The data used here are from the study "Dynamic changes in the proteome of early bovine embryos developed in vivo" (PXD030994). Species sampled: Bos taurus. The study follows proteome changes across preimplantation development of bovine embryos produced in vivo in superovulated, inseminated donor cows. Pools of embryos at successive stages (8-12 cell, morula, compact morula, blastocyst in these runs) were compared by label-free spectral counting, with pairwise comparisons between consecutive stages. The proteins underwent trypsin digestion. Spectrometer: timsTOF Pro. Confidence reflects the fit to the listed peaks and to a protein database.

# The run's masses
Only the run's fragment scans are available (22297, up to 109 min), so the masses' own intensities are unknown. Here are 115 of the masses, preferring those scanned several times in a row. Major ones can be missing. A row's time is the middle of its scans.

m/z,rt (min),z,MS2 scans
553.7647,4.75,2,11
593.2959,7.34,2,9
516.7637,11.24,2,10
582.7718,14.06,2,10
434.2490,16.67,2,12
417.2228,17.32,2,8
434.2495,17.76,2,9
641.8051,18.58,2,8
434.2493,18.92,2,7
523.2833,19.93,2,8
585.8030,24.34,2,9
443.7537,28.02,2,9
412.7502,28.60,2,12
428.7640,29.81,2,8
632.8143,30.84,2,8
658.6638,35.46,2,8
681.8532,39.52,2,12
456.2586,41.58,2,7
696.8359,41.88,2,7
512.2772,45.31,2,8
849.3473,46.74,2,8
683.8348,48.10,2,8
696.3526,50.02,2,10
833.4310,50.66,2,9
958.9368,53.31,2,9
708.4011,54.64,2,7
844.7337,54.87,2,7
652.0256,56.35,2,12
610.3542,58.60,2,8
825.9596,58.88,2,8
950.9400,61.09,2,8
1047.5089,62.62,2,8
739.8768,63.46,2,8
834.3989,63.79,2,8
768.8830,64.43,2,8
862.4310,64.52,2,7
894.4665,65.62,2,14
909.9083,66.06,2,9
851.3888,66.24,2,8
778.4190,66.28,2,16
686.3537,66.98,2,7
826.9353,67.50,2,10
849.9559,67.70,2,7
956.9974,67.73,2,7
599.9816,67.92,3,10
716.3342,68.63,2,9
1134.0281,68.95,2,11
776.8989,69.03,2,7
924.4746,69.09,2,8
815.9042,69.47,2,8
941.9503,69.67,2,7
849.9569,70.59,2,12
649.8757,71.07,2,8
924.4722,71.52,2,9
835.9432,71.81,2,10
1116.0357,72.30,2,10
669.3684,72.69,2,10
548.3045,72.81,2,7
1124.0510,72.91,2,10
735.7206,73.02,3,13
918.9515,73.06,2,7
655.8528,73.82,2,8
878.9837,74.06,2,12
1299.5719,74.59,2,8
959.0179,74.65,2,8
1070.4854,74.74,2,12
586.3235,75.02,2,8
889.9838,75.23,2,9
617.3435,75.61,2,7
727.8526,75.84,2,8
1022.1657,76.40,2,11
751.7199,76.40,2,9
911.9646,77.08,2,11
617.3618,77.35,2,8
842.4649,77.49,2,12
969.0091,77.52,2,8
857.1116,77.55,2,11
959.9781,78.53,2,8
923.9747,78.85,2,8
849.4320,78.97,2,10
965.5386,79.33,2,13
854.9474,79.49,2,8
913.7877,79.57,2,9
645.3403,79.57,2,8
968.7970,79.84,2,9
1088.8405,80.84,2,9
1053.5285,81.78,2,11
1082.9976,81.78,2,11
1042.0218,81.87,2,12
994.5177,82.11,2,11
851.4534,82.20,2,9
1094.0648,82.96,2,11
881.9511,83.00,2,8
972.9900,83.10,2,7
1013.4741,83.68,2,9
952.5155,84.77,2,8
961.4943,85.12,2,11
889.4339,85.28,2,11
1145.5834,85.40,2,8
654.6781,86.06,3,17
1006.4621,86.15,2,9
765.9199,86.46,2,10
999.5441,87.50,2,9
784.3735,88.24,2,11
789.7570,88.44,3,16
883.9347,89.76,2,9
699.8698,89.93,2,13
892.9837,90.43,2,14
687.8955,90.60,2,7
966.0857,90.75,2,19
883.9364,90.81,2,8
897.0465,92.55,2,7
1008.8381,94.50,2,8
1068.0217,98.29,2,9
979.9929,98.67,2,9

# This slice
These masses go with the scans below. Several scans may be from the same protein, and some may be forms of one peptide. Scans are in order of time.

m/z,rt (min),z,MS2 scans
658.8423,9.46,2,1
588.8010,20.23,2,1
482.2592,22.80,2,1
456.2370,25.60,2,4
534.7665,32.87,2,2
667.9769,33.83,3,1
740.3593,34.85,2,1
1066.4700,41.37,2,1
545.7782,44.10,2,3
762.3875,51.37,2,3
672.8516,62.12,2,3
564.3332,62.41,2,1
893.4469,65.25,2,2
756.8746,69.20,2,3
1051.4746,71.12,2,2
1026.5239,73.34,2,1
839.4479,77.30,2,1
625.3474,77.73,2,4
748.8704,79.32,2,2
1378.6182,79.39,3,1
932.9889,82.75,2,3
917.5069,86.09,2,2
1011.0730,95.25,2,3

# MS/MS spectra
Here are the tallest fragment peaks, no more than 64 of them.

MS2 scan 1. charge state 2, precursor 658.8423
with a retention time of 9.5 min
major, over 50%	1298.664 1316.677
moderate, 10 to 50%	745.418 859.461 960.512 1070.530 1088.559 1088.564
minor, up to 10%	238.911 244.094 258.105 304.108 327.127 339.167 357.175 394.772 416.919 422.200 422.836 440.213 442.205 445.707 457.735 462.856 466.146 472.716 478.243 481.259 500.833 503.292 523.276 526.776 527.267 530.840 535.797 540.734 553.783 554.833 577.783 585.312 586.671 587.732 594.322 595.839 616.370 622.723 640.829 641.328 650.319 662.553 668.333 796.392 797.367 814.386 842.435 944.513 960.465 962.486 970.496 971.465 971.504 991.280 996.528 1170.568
Match: EVQTNELRAEK - 0.99
From: Protein 4.1 (EPB41L2, A0A3Q1LWK1)
Fragment annotation: 339.17 (b3-H2O+), 357.18 (b3+), 440.21 (b4-H2O+), 503.29 (y4+), 585.31 (y10-H2O++), 594.32 (y10++), 616.37 (y5+), 650.32 (parent-NH3++), 745.42 (y6+), 796.39 (b7-H2O+), 797.37 (b7-NH3+), 814.39 (b7+), 842.44 (y7-NH3+), 859.46 (y7+), 960.51 (y8+), 970.50 (b8+), 1088.56 (y9+), 1170.57 (b10+), 1316.68 (parent+)

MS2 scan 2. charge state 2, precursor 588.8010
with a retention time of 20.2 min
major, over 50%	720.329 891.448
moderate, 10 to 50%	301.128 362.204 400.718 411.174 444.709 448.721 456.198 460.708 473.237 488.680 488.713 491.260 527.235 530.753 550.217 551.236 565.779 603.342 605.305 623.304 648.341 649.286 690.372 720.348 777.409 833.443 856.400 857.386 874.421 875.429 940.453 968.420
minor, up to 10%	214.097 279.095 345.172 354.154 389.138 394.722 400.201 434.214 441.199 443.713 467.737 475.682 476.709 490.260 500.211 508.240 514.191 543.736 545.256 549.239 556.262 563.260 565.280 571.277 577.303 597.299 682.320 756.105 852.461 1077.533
Match: VWNSSLQTNK - 0.99
From: Carnitine O-acetyltransferase (CRAT, Q08DN5)
Fragment annotation: 345.17 (y3-NH3+), 362.20 (y3+), 400.20 (b3+), 473.24 (y4-NH3+), 490.26 (y4+), 530.75 (y9-NH3++), 556.26 (b5-H2O+), 603.34 (y5+), 690.37 (y6+), 777.41 (y7+), 874.42 (y8-NH3+), 875.43 (y8-NH3+ isotope), 891.45 (y8+), 1077.53 (y9+)

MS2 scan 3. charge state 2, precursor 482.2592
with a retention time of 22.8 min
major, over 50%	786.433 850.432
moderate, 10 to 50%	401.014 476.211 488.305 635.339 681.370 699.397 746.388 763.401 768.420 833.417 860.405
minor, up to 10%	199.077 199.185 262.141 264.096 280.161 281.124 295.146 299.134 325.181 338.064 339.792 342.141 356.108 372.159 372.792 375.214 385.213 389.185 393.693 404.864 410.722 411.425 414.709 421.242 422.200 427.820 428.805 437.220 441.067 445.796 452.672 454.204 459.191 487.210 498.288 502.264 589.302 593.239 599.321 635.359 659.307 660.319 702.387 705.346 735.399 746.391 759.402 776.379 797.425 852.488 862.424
Match: LSQM[Oxidation]ILDK - 0.99
From: 26S proteasome non-ATPase regulatory subunit 11 (PSMD11, Q2KI42)
Fragment annotation: 262.14 (y2+), 389.19 (int QM[Oxidation]I), 459.19 (b4-NH3+), 476.21 (b4+), 488.31 (y4+), 589.30 (b5+), 635.34 (y5+), 699.40 (y6-CH4SO+), 702.39 (b6+), 746.39 (y6-NH3+), 763.40 (y6+), 786.43 (y7-CH4SO+), 833.42 (y7-NH3+), 850.43 (y7+)

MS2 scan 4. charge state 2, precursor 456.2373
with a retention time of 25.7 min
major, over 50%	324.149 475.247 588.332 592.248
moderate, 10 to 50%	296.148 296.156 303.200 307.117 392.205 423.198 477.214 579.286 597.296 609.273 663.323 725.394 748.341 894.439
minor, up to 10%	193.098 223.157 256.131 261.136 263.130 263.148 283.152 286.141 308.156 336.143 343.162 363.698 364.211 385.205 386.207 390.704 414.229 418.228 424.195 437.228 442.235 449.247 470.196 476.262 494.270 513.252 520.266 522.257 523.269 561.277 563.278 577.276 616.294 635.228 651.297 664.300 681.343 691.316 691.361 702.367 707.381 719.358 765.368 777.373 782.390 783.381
Match: WHIGDVGK - 0.99
From: NACHT domain-containing protein (LOC100301263, G3N2C1)
Fragment annotation: 286.14 (int IGD), 296.15 (a2+), 303.20 (y3+), 324.15 (b2+), 385.21 (int IGDV), 418.23 (y4+), 423.20 (int HIGD), 437.23 (b3+), 475.25 (y5+), 588.33 (y6+), 609.27 (b5+), 707.38 (y7-H2O+), 725.39 (y7+), 765.37 (b7+)

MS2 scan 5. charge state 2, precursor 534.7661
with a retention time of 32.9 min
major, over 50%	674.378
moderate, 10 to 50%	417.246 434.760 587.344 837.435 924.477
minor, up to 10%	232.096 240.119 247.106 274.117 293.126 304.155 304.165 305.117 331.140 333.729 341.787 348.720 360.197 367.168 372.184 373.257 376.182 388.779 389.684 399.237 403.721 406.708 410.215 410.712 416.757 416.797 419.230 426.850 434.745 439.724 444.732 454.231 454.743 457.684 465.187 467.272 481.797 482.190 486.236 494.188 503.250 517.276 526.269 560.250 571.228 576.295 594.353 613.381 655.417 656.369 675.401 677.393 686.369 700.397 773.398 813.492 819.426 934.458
Match: GSSYSGLLER - 0.99
From: NAD kinase 2, mitochondrial (NADK2, A0A3Q1LR42)
Fragment annotation: 232.10 (b3+), 304.17 (y2+), 399.24 (y3-H2O+), 410.22 (y7-H2O++), 410.71 (y7-NH3++), 417.25 (y3+), 419.23 (y7++), 454.23 (y8-NH3++), 482.19 (b5+), 587.34 (y5+), 656.37 (y6-H2O+), 674.38 (y6+), 819.43 (y7-H2O+), 837.44 (y7+), 924.48 (y8+)

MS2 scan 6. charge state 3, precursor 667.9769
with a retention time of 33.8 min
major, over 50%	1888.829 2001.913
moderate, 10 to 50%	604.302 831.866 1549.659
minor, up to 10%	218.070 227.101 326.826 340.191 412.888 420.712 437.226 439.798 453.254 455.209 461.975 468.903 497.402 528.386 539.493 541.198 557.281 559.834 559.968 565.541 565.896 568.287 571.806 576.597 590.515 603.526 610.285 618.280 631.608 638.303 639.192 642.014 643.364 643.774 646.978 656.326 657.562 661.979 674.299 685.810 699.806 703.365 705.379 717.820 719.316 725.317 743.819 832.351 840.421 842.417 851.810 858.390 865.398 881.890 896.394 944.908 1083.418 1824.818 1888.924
Match: IPEIDSSDM[Oxidation]SAHVTSPSGR - 0.99
From: Filamin B (FLNB, E1BKX7)
Fragment annotation: 227.10 (int PE), 340.19 (b3+), 420.71 (y8++), 455.21 (int PEID), 568.29 (b5+), 604.30 (y6+), 661.98 (parent-H2O+++), 674.30 (y13++), 685.81 (y14-CH4SO++), 699.81 (b13++), 703.37 (y7+), 717.82 (y14++), 831.87 (y16++), 840.42 (y8+), 896.39 (y17++), 944.91 (y18++), 1549.66 (y15+), 1824.82 (y18-CH4SO+), 1888.83 (y18+), 2001.91 (parent+)

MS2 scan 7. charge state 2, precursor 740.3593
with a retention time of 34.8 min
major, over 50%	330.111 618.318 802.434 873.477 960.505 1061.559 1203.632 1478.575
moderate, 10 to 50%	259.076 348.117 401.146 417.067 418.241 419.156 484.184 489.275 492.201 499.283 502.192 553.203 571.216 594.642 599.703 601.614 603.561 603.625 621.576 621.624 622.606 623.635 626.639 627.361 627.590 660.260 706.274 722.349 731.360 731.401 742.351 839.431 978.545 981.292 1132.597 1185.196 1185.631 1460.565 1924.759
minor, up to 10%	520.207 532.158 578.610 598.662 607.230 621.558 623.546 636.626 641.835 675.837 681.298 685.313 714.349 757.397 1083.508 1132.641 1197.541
Match: EM[Oxidation]AATSAAIEAATAR - 0.99
From: Huntingtin-interacting protein 1 (HIP1, F1MWF0)
Fragment annotation: 259.08 (b2-H2O+), 330.11 (b3-H2O+), 348.12 (b3+), 401.15 (b4-H2O+), 418.24 (y4+), 419.16 (b4+), 489.28 (y5+), 502.19 (b5-H2O+), 520.21 (b5+), 607.23 (b6+), 618.32 (y6+), 660.26 (b7-H2O+), 675.84 (y14++), 685.31 (b8-CH4SO+), 731.36 (parent-H2O++), 731.40 (y7+), 802.43 (y8+), 873.48 (y9+), 960.51 (y10+), 1061.56 (y11+), 1132.60 (y12+), 1185.63 (y13-H2O+), 1203.63 (y13+)

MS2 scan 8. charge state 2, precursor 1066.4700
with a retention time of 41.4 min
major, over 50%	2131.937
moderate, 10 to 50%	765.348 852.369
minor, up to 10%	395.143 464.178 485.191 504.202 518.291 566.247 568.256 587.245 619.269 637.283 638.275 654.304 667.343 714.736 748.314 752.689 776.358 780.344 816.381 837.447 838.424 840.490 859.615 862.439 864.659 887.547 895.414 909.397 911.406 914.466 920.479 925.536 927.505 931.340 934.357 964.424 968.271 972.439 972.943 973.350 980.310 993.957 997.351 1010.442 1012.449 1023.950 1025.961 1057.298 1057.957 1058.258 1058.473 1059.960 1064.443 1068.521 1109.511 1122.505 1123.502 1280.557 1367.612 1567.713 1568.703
Match: STFTEAQSGNVDTEM[Oxidation]TLER - 0.99
From: Plakophilin-2 (PKP2, A4IF71)
Fragment annotation: 518.29 (y4+), 566.25 (b5+), 619.27 (b6-H2O+), 637.28 (b6+), 748.31 (b7-NH3+), 765.35 (b7+), 776.36 (y6-H2O+), 852.37 (b8+), 895.41 (y7+), 909.40 (b9+), 972.44 (y17++), 972.94 (y17++ isotope), 1010.44 (y8+), 1057.96 (parent-NH3++), 1109.51 (y9+), 1122.51 (b11+), 1123.50 (b11+ isotope), 1280.56 (y11+), 1367.61 (y12+), 2131.94 (parent+)

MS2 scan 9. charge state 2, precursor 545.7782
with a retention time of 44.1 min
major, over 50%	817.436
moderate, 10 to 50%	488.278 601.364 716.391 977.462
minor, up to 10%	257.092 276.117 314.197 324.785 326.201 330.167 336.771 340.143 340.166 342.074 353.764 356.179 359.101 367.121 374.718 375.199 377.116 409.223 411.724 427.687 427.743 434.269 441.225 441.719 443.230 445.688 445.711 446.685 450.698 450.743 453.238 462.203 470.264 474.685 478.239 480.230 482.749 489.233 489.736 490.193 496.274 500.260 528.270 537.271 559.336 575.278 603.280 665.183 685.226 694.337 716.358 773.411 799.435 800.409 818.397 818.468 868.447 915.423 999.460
Match: LC[Carbamidomethyl]TDLLAER - 0.99
From: 1-aminocyclopropane-1-carboxylate synthase homolog (inactive) like (ACCSL, A0AAA9T1J8)
Fragment annotation: 375.20 (y3+), 409.22 (y7++), 470.26 (y4-H2O+), 480.23 (y8-H2O++), 488.28 (y4+), 489.23 (y8++), 490.19 (b4+), 537.27 (parent-NH3++), 601.36 (y5+), 603.28 (b5+), 716.36 (b6+), 716.39 (y6+), 799.44 (y7-H2O+), 800.41 (y7-NH3+), 817.44 (y7+), 977.46 (y8+)

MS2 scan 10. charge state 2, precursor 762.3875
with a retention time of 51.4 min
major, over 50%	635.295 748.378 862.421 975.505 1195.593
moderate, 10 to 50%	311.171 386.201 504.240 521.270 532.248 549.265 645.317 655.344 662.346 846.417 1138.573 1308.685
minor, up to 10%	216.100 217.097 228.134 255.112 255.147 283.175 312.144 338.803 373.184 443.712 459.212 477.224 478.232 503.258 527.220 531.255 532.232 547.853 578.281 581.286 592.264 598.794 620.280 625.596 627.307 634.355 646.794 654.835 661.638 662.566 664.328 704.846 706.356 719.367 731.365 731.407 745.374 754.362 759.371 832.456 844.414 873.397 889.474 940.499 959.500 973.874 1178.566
Match: NTLGYINLGTSENK - 0.99
From: 1-aminocyclopropane-1-carboxylate synthase homolog (inactive) like (ACCSL, A0AAA9T1J8)
Fragment annotation: 216.10 (b2+), 228.13 (int IN), 311.17 (b3-H2O+), 386.20 (b4+), 459.21 (y4-H2O+), 477.22 (y4+), 521.27 (a5+), 531.26 (b5-H2O+), 532.23 (b5-NH3+), 549.27 (b5+), 578.28 (y5+), 634.36 (a6+), 635.30 (y6+), 645.32 (b6-NH3+), 654.84 (y12++), 662.35 (b6+), 748.38 (y7+), 759.37 (b7-NH3+), 844.41 (y8-H2O+), 862.42 (y8+), 889.47 (b8+), 975.51 (y9+), 1138.57 (y10+), 1178.57 (y11-NH3+), 1195.59 (y11+), 1308.69 (y12+)

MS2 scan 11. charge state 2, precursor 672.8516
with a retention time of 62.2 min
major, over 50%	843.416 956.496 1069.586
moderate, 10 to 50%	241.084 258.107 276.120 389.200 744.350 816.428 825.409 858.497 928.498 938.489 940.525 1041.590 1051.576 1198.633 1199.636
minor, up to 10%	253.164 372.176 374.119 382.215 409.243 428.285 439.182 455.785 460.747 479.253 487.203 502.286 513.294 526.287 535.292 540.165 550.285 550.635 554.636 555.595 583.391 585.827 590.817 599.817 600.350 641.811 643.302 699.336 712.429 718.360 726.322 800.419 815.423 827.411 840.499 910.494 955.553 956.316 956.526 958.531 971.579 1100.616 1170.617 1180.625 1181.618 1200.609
Match: EDELRTVLLEQ - 0.99
From: NAD kinase 2, mitochondrial (NADK2, A0A3Q1LR42)
Fragment annotation: 258.11 (y2-H2O+), 276.12 (y2+), 372.18 (y3-NH3+), 374.12 (b3+), 389.20 (y3+), 487.20 (b4+), 502.29 (y4+), 526.29 (b9-H2O++), 535.29 (b9++), 590.82 (b10-H2O++), 599.82 (b10++), 643.30 (b5+), 744.35 (b6+), 815.42 (a7+), 825.41 (b7-H2O+), 840.50 (y7-H2O+), 843.42 (b7+), 858.50 (y7+), 938.49 (b8-H2O+), 956.50 (b8+), 971.58 (y8+), 1041.59 (a9+), 1051.58 (b9-H2O+), 1069.59 (b9+), 1100.62 (y9+), 1180.63 (b10-H2O+), 1181.62 (b10-NH3+), 1198.63 (b10+)

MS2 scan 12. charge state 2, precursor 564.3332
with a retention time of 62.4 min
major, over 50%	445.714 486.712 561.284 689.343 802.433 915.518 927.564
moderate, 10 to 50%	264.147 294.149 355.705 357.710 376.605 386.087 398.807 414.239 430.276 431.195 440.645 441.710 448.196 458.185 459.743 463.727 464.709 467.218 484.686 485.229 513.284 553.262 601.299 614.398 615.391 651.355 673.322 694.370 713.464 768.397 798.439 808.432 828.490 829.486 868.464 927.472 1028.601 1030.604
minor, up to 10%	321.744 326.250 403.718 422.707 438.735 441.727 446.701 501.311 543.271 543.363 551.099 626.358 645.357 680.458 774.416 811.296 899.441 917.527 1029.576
Match: VLLLQLEDGK - 0.99
From: Unconventional myosin-Va (MYO5A, G3MZH3)
Fragment annotation: 326.25 (b3+), 448.20 (y4+), 543.27 (y5-H2O+), 561.28 (y5+), 680.46 (b6+), 689.34 (y6+), 802.43 (y7+), 915.52 (y8+), 1028.60 (y9+)
Further peaks fit a co-eluting peptide: AQVDVLAAALR/2 at m/z 563.83, with 430.28 (y4+), 501.31 (y5+), 614.40 (y6+), 713.46 (y7+), 828.49 (y8+), 927.56 (y9+)

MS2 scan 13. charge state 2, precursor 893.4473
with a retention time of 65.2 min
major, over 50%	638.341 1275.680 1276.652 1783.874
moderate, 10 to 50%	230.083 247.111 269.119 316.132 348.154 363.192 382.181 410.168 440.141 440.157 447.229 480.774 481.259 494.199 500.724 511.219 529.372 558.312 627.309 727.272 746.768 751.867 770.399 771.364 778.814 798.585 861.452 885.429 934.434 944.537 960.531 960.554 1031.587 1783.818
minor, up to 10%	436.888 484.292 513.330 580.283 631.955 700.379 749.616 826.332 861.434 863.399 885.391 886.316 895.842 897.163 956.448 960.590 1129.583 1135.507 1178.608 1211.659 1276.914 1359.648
Match: VM[Oxidation]YTPM[Oxidation]APGNYLIGVK - 0.90
From: Filamin B (FLNB, E1BKX7)
Fragment annotation: 247.11 (b2+), 316.13 (int PM[Oxidation]A), 382.18 (a3+), 410.17 (b3+), 480.77 (y9++), 511.22 (b4+), 529.37 (y5+), 638.34 (y12++), 770.40 (y14++), 826.33 (b7+), 861.45 (parent-CH4SO++), 960.55 (y9+), 1031.59 (y10+), 1178.61 (y11+), 1275.68 (y12+)

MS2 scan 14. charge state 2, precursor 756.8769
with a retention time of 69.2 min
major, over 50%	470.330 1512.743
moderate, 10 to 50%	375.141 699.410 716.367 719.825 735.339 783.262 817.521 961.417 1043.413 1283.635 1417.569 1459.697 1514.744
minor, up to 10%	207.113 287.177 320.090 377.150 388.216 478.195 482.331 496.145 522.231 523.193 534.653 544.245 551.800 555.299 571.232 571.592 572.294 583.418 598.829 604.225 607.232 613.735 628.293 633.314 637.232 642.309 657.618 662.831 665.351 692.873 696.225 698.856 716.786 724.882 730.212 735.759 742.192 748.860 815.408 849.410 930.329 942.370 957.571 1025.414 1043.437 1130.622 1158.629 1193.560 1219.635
Match: TQM[Oxidation]DGM[Oxidation]SFLPILK - 0.99
From: N-acetylglucosamine-6-sulfatase (GNS, Q1LZH9)
Fragment annotation: 320.09 (int M[Oxidation]DG), 377.15 (b3+), 470.33 (y4+), 583.42 (y5+), 633.31 (y11-H2O++), 696.23 (b6+), 783.26 (b7+), 817.52 (y7+), 930.33 (b8+), 957.57 (y9-CH4SO+), 1025.41 (b9-H2O+), 1043.41 (b9+), 1219.64 (y11-CH4SO+), 1283.64 (y11+), 1512.74 (parent+)

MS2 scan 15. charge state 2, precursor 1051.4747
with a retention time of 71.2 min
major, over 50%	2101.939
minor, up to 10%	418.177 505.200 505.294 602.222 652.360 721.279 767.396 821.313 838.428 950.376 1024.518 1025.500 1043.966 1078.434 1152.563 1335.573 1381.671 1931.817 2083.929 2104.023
Match: LGSC[Carbamidomethyl]SDTTQQWADFSSALK - 0.99
From: NACHT domain-containing protein (LOC100301263, G3N2C1)
Fragment annotation: 418.18 (b4+), 505.20 (b5+), 505.29 (y5+), 602.22 (b6-H2O+), 652.36 (y6+), 721.28 (b7+), 767.40 (y7+), 838.43 (y8+), 950.38 (b9+), 1024.52 (y9+), 1078.43 (b10+), 1152.56 (y10+), 1335.57 (b12+), 1381.67 (y12+), 1931.82 (y17+), 2101.94 (parent+)

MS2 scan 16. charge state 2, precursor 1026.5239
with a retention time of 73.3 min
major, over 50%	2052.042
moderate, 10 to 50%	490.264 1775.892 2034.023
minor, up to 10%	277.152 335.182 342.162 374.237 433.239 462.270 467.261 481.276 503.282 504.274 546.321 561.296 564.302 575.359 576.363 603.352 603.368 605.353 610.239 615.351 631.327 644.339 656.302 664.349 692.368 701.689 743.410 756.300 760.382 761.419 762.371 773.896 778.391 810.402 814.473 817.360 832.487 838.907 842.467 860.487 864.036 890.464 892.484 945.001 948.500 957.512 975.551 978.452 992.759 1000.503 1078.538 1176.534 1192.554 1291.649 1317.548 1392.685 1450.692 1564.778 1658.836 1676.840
Match: YLVGGLGTVDEGLSSTENLK - 0.99
From: Testis-expressed protein 10 (TEX10, F1MND3)
Fragment annotation: 277.15 (b2+), 374.24 (y3+), 433.24 (b4+), 462.27 (a5+), 490.26 (b5+), 503.28 (y4+), 603.35 (b6+), 743.41 (b8-H2O+), 760.38 (y7-H2O+), 761.42 (b8+), 778.39 (y7+), 810.40 (y16++), 832.49 (a9+), 838.91 (y17++), 842.47 (b9-H2O+), 860.49 (b9+), 945.00 (y19++), 948.50 (y9+), 957.51 (b10-H2O+), 1192.55 (y11+), 1291.65 (y12+), 1392.69 (y13+), 1658.84 (y17-H2O+), 1676.84 (y17+), 1775.89 (y18+), 2052.04 (parent+)

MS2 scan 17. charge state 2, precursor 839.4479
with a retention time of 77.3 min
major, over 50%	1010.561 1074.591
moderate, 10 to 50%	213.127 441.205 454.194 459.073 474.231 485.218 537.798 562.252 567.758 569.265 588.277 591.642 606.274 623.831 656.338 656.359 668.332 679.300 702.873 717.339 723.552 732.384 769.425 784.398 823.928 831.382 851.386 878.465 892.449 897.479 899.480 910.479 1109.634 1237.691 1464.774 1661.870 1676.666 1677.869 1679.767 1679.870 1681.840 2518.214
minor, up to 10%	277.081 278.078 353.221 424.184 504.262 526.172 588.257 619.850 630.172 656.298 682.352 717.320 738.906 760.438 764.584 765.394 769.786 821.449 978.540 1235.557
Match: LHLEYLQLVQNGGPP - 0.99
From: Cysteine--tRNA ligase, cytoplasmic (CARS1, A0AAF6DLF4)
Fragment annotation: 213.13 (y2+), 424.18 (y5-NH3+), 441.21 (y5+), 569.27 (y6+), 656.34 (b5+), 668.33 (y7+), 769.43 (b6+), 892.45 (y9-NH3+), 897.48 (b7+), 1010.56 (b8+), 1109.63 (b9+), 1237.69 (b10+)

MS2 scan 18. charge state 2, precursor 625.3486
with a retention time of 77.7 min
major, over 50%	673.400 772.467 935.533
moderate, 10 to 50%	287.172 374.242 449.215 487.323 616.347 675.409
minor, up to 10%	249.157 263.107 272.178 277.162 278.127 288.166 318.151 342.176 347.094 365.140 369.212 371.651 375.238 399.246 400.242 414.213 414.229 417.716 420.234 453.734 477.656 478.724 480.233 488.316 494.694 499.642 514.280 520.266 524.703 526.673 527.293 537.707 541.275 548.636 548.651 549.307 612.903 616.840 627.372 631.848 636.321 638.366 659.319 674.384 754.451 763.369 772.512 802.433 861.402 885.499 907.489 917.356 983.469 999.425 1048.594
Match: GSGLYVWINLK - 0.99
From: 1-aminocyclopropane-1-carboxylate synthase homolog (inactive) like (ACCSL, A0AAA9T1J8)
Fragment annotation: 374.24 (y3+), 414.21 (int WIN), 449.22 (int YVW), 487.32 (y4+), 527.29 (int WINL), 616.35 (parent-H2O++), 616.84 (parent-NH3++), 673.40 (y5+), 763.37 (b7+), 772.47 (y6+), 935.53 (y7+)

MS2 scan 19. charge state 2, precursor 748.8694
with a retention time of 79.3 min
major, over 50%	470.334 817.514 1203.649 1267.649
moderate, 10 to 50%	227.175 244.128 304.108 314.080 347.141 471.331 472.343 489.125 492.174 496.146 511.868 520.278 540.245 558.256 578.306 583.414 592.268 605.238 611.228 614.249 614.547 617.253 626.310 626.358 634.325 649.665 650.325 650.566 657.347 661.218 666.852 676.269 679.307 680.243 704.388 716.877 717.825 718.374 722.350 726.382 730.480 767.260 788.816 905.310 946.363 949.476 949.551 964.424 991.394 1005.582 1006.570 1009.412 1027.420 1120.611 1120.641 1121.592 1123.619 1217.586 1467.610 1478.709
Compared with scan 14, this peptide measures about 16.01 Da lighter. Shared peaks include scan 14's y4+, y5+ and y7+. Shifted by that mass: scan 14's b7+ to 767.26, b9+ to 1027.42.
Match: TQM[Oxidation]DGMSFLPILK - 0.90
From: N-acetylglucosamine-6-sulfatase (GNS, Q1LZH9)
Fragment annotation: 470.33 (y4+), 492.17 (b4+), 583.41 (y5+), 634.33 (y11++), 680.24 (b6+), 716.88 (parent-CH4SO++), 730.48 (y6+), 767.26 (b7+), 817.51 (y7+), 1005.58 (y9+), 1009.41 (b9-H2O+), 1027.42 (b9+), 1120.61 (y10+), 1203.65 (y11-CH4SO+), 1267.65 (y11+)

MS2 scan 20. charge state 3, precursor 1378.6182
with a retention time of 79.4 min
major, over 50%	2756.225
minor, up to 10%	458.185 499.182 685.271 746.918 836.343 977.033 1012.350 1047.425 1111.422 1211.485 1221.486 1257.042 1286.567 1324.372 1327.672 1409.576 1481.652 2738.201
Match: SMC[Carbamidomethyl]GYQTFFAGKYLNEYGAPDAGGLGHVPLGWSYWYA - 0.60
From: N-acetylglucosamine-6-sulfatase (GNS, Q1LZH9), if the peptide is right
Fragment annotation: 2738.20 (b26-H2O+), 2756.23 (b26+)

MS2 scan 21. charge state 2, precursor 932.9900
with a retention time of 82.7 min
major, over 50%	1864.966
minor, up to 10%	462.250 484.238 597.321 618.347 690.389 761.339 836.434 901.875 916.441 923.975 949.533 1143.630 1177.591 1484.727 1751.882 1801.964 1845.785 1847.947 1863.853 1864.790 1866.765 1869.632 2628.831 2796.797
Match: LPGISETAM[Oxidation]IFAGVDVTK - 0.90
From: Succinate dehydrogenase [ubiquinone] flavoprotein subunit, mitochondrial (SDHA, P31039)
Fragment annotation: 462.25 (y4+), 597.32 (b6+), 618.35 (y6+), 916.44 (b9+), 923.98 (parent-H2O++), 949.53 (y9+), 1484.73 (y14+), 1751.88 (y17+), 1864.97 (parent+)

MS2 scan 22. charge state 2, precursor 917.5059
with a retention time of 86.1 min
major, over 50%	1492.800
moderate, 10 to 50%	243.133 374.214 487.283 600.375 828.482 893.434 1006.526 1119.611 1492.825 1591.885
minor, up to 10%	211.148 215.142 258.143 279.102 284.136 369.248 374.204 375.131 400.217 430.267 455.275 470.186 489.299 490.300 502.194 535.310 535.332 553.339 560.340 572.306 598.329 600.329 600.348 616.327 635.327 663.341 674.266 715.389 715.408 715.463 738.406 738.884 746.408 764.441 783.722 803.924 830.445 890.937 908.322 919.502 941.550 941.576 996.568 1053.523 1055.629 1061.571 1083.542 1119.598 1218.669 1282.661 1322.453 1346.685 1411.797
Match: IEVPLYLLM[Oxidation]EQTQLK - 0.99
From: Heat shock protein 105 kDa (HSPH1, Q0IIM3)
Fragment annotation: 215.14 (a2+), 243.13 (b2+), 374.20 (int PLY), 489.30 (y4+), 600.33 (y5-NH3+), 600.38 (int PLYLL), 715.41 (b6+), 738.41 (y12-NH3++), 746.41 (y6+), 828.48 (b7+), 893.43 (y7+), 941.58 (b8+), 1006.53 (y8+), 1119.61 (y9+), 1218.67 (y10-CH4SO+), 1282.66 (y10+), 1492.80 (y12+), 1591.89 (y13+)

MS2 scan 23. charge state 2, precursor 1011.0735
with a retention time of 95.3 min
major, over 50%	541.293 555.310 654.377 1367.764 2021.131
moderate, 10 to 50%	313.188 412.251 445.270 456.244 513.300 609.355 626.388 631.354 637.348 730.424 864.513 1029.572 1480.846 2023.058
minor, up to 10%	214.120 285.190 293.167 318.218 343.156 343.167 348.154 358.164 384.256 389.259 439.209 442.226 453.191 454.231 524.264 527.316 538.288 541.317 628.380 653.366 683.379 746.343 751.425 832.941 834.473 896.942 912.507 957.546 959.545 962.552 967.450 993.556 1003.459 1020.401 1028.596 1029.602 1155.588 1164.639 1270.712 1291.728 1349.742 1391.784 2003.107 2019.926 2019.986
Match: VVNVELPIEANLVWQLGK - 0.99
From: Heat shock protein 105 kDa (HSPH1, Q0IIM3)
Fragment annotation: 214.12 (int VN), 285.19 (a3+), 313.19 (b3+), 384.26 (a4+), 412.25 (b4+), 442.23 (int VNVE), 445.27 (y4+), 456.24 (int NVEL), 513.30 (a5+), 524.26 (b5-NH3+), 541.29 (b5+), 626.39 (a6+), 631.35 (y5+), 637.35 (b6-NH3+), 654.38 (b6+), 730.42 (y6+), 751.43 (b7+), 864.51 (b8+), 957.55 (y8+), 993.56 (b9+), 1028.60 (y9+), 1270.71 (y11+), 1291.73 (b12+), 1349.74 (y12-H2O+), 1367.76 (y12+), 1480.85 (y13+), 2021.13 (parent+)

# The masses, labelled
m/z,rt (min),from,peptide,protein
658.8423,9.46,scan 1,EVQTNELRAEK,EPB41L2
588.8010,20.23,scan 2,VWNSSLQTNK,CRAT
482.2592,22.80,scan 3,LSQM[Oxidation]ILDK,PSMD11
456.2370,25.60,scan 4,WHIGDVGK,NACHT domain-containing protein (G3N2C1)
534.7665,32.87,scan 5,GSSYSGLLER,NADK2
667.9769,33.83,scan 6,IPEIDSSDM[Oxidation]SAHVTSPSGR,FLNB
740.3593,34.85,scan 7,EM[Oxidation]AATSAAIEAATAR,HIP1
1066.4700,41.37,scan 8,STFTEAQSGNVDTEM[Oxidation]TLER,PKP2
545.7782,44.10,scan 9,LC[Carbamidomethyl]TDLLAER,ACCSL
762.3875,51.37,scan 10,NTLGYINLGTSENK,ACCSL
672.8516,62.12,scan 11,EDELRTVLLEQ,NADK2
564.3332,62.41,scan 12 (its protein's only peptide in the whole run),VLLLQLEDGK,MYO5A (rests on one peptide)
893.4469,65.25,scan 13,VM[Oxidation]YTPM[Oxidation]APGNYLIGVK,FLNB
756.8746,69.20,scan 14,TQM[Oxidation]DGM[Oxidation]SFLPILK,GNS
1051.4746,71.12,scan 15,LGSC[Carbamidomethyl]SDTTQQWADFSSALK,NACHT domain-containing protein (G3N2C1)
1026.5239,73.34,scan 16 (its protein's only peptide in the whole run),YLVGGLGTVDEGLSSTENLK,TEX10 (rests on one peptide)
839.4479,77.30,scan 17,LHLEYLQLVQNGGPP,CARS1
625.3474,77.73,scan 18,GSGLYVWINLK,ACCSL
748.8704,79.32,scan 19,TQM[Oxidation]DGMSFLPILK,GNS
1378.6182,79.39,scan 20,SMC[Carbamidomethyl]GYQTFFAGKYLNEYGAPDAGGLGHVPLGWSYWYA (uncertain),"GNS, if the peptide is right"
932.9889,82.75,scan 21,LPGISETAM[Oxidation]IFAGVDVTK,SDHA
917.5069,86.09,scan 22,IEVPLYLLM[Oxidation]EQTQLK,HSPH1
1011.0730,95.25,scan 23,VVNVELPIEANLVWQLGK,HSPH1

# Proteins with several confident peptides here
- Scans 4 and 15: 2 peptides of NACHT domain-containing protein (LOC100301263, G3N2C1). These scans cover residues 404-411 and 668-686 of its 937 residues.
- Scans 5 and 11: 2 peptides of NAD kinase 2, mitochondrial (NADK2, A0A3Q1LR42). These scans cover residues 196-205 and 545-555 of its 555 residues.
- Scans 6 and 13: 2 peptides of Filamin B (FLNB, E1BKX7). These scans cover residues 2152-2170 and 2471-2486 of its 2633 residues.
- Scans 9, 10 and 18: 3 peptides of 1-aminocyclopropane-1-carboxylate synthase homolog (inactive) like (ACCSL, A0AAA9T1J8). These scans cover residues 303-325 and 616-626 of its 723 residues.
- Scans 22 and 23: 2 peptides of Heat shock protein 105 kDa (HSPH1, Q0IIM3). These scans cover residues 317-331 and 592-609 of its 859 residues.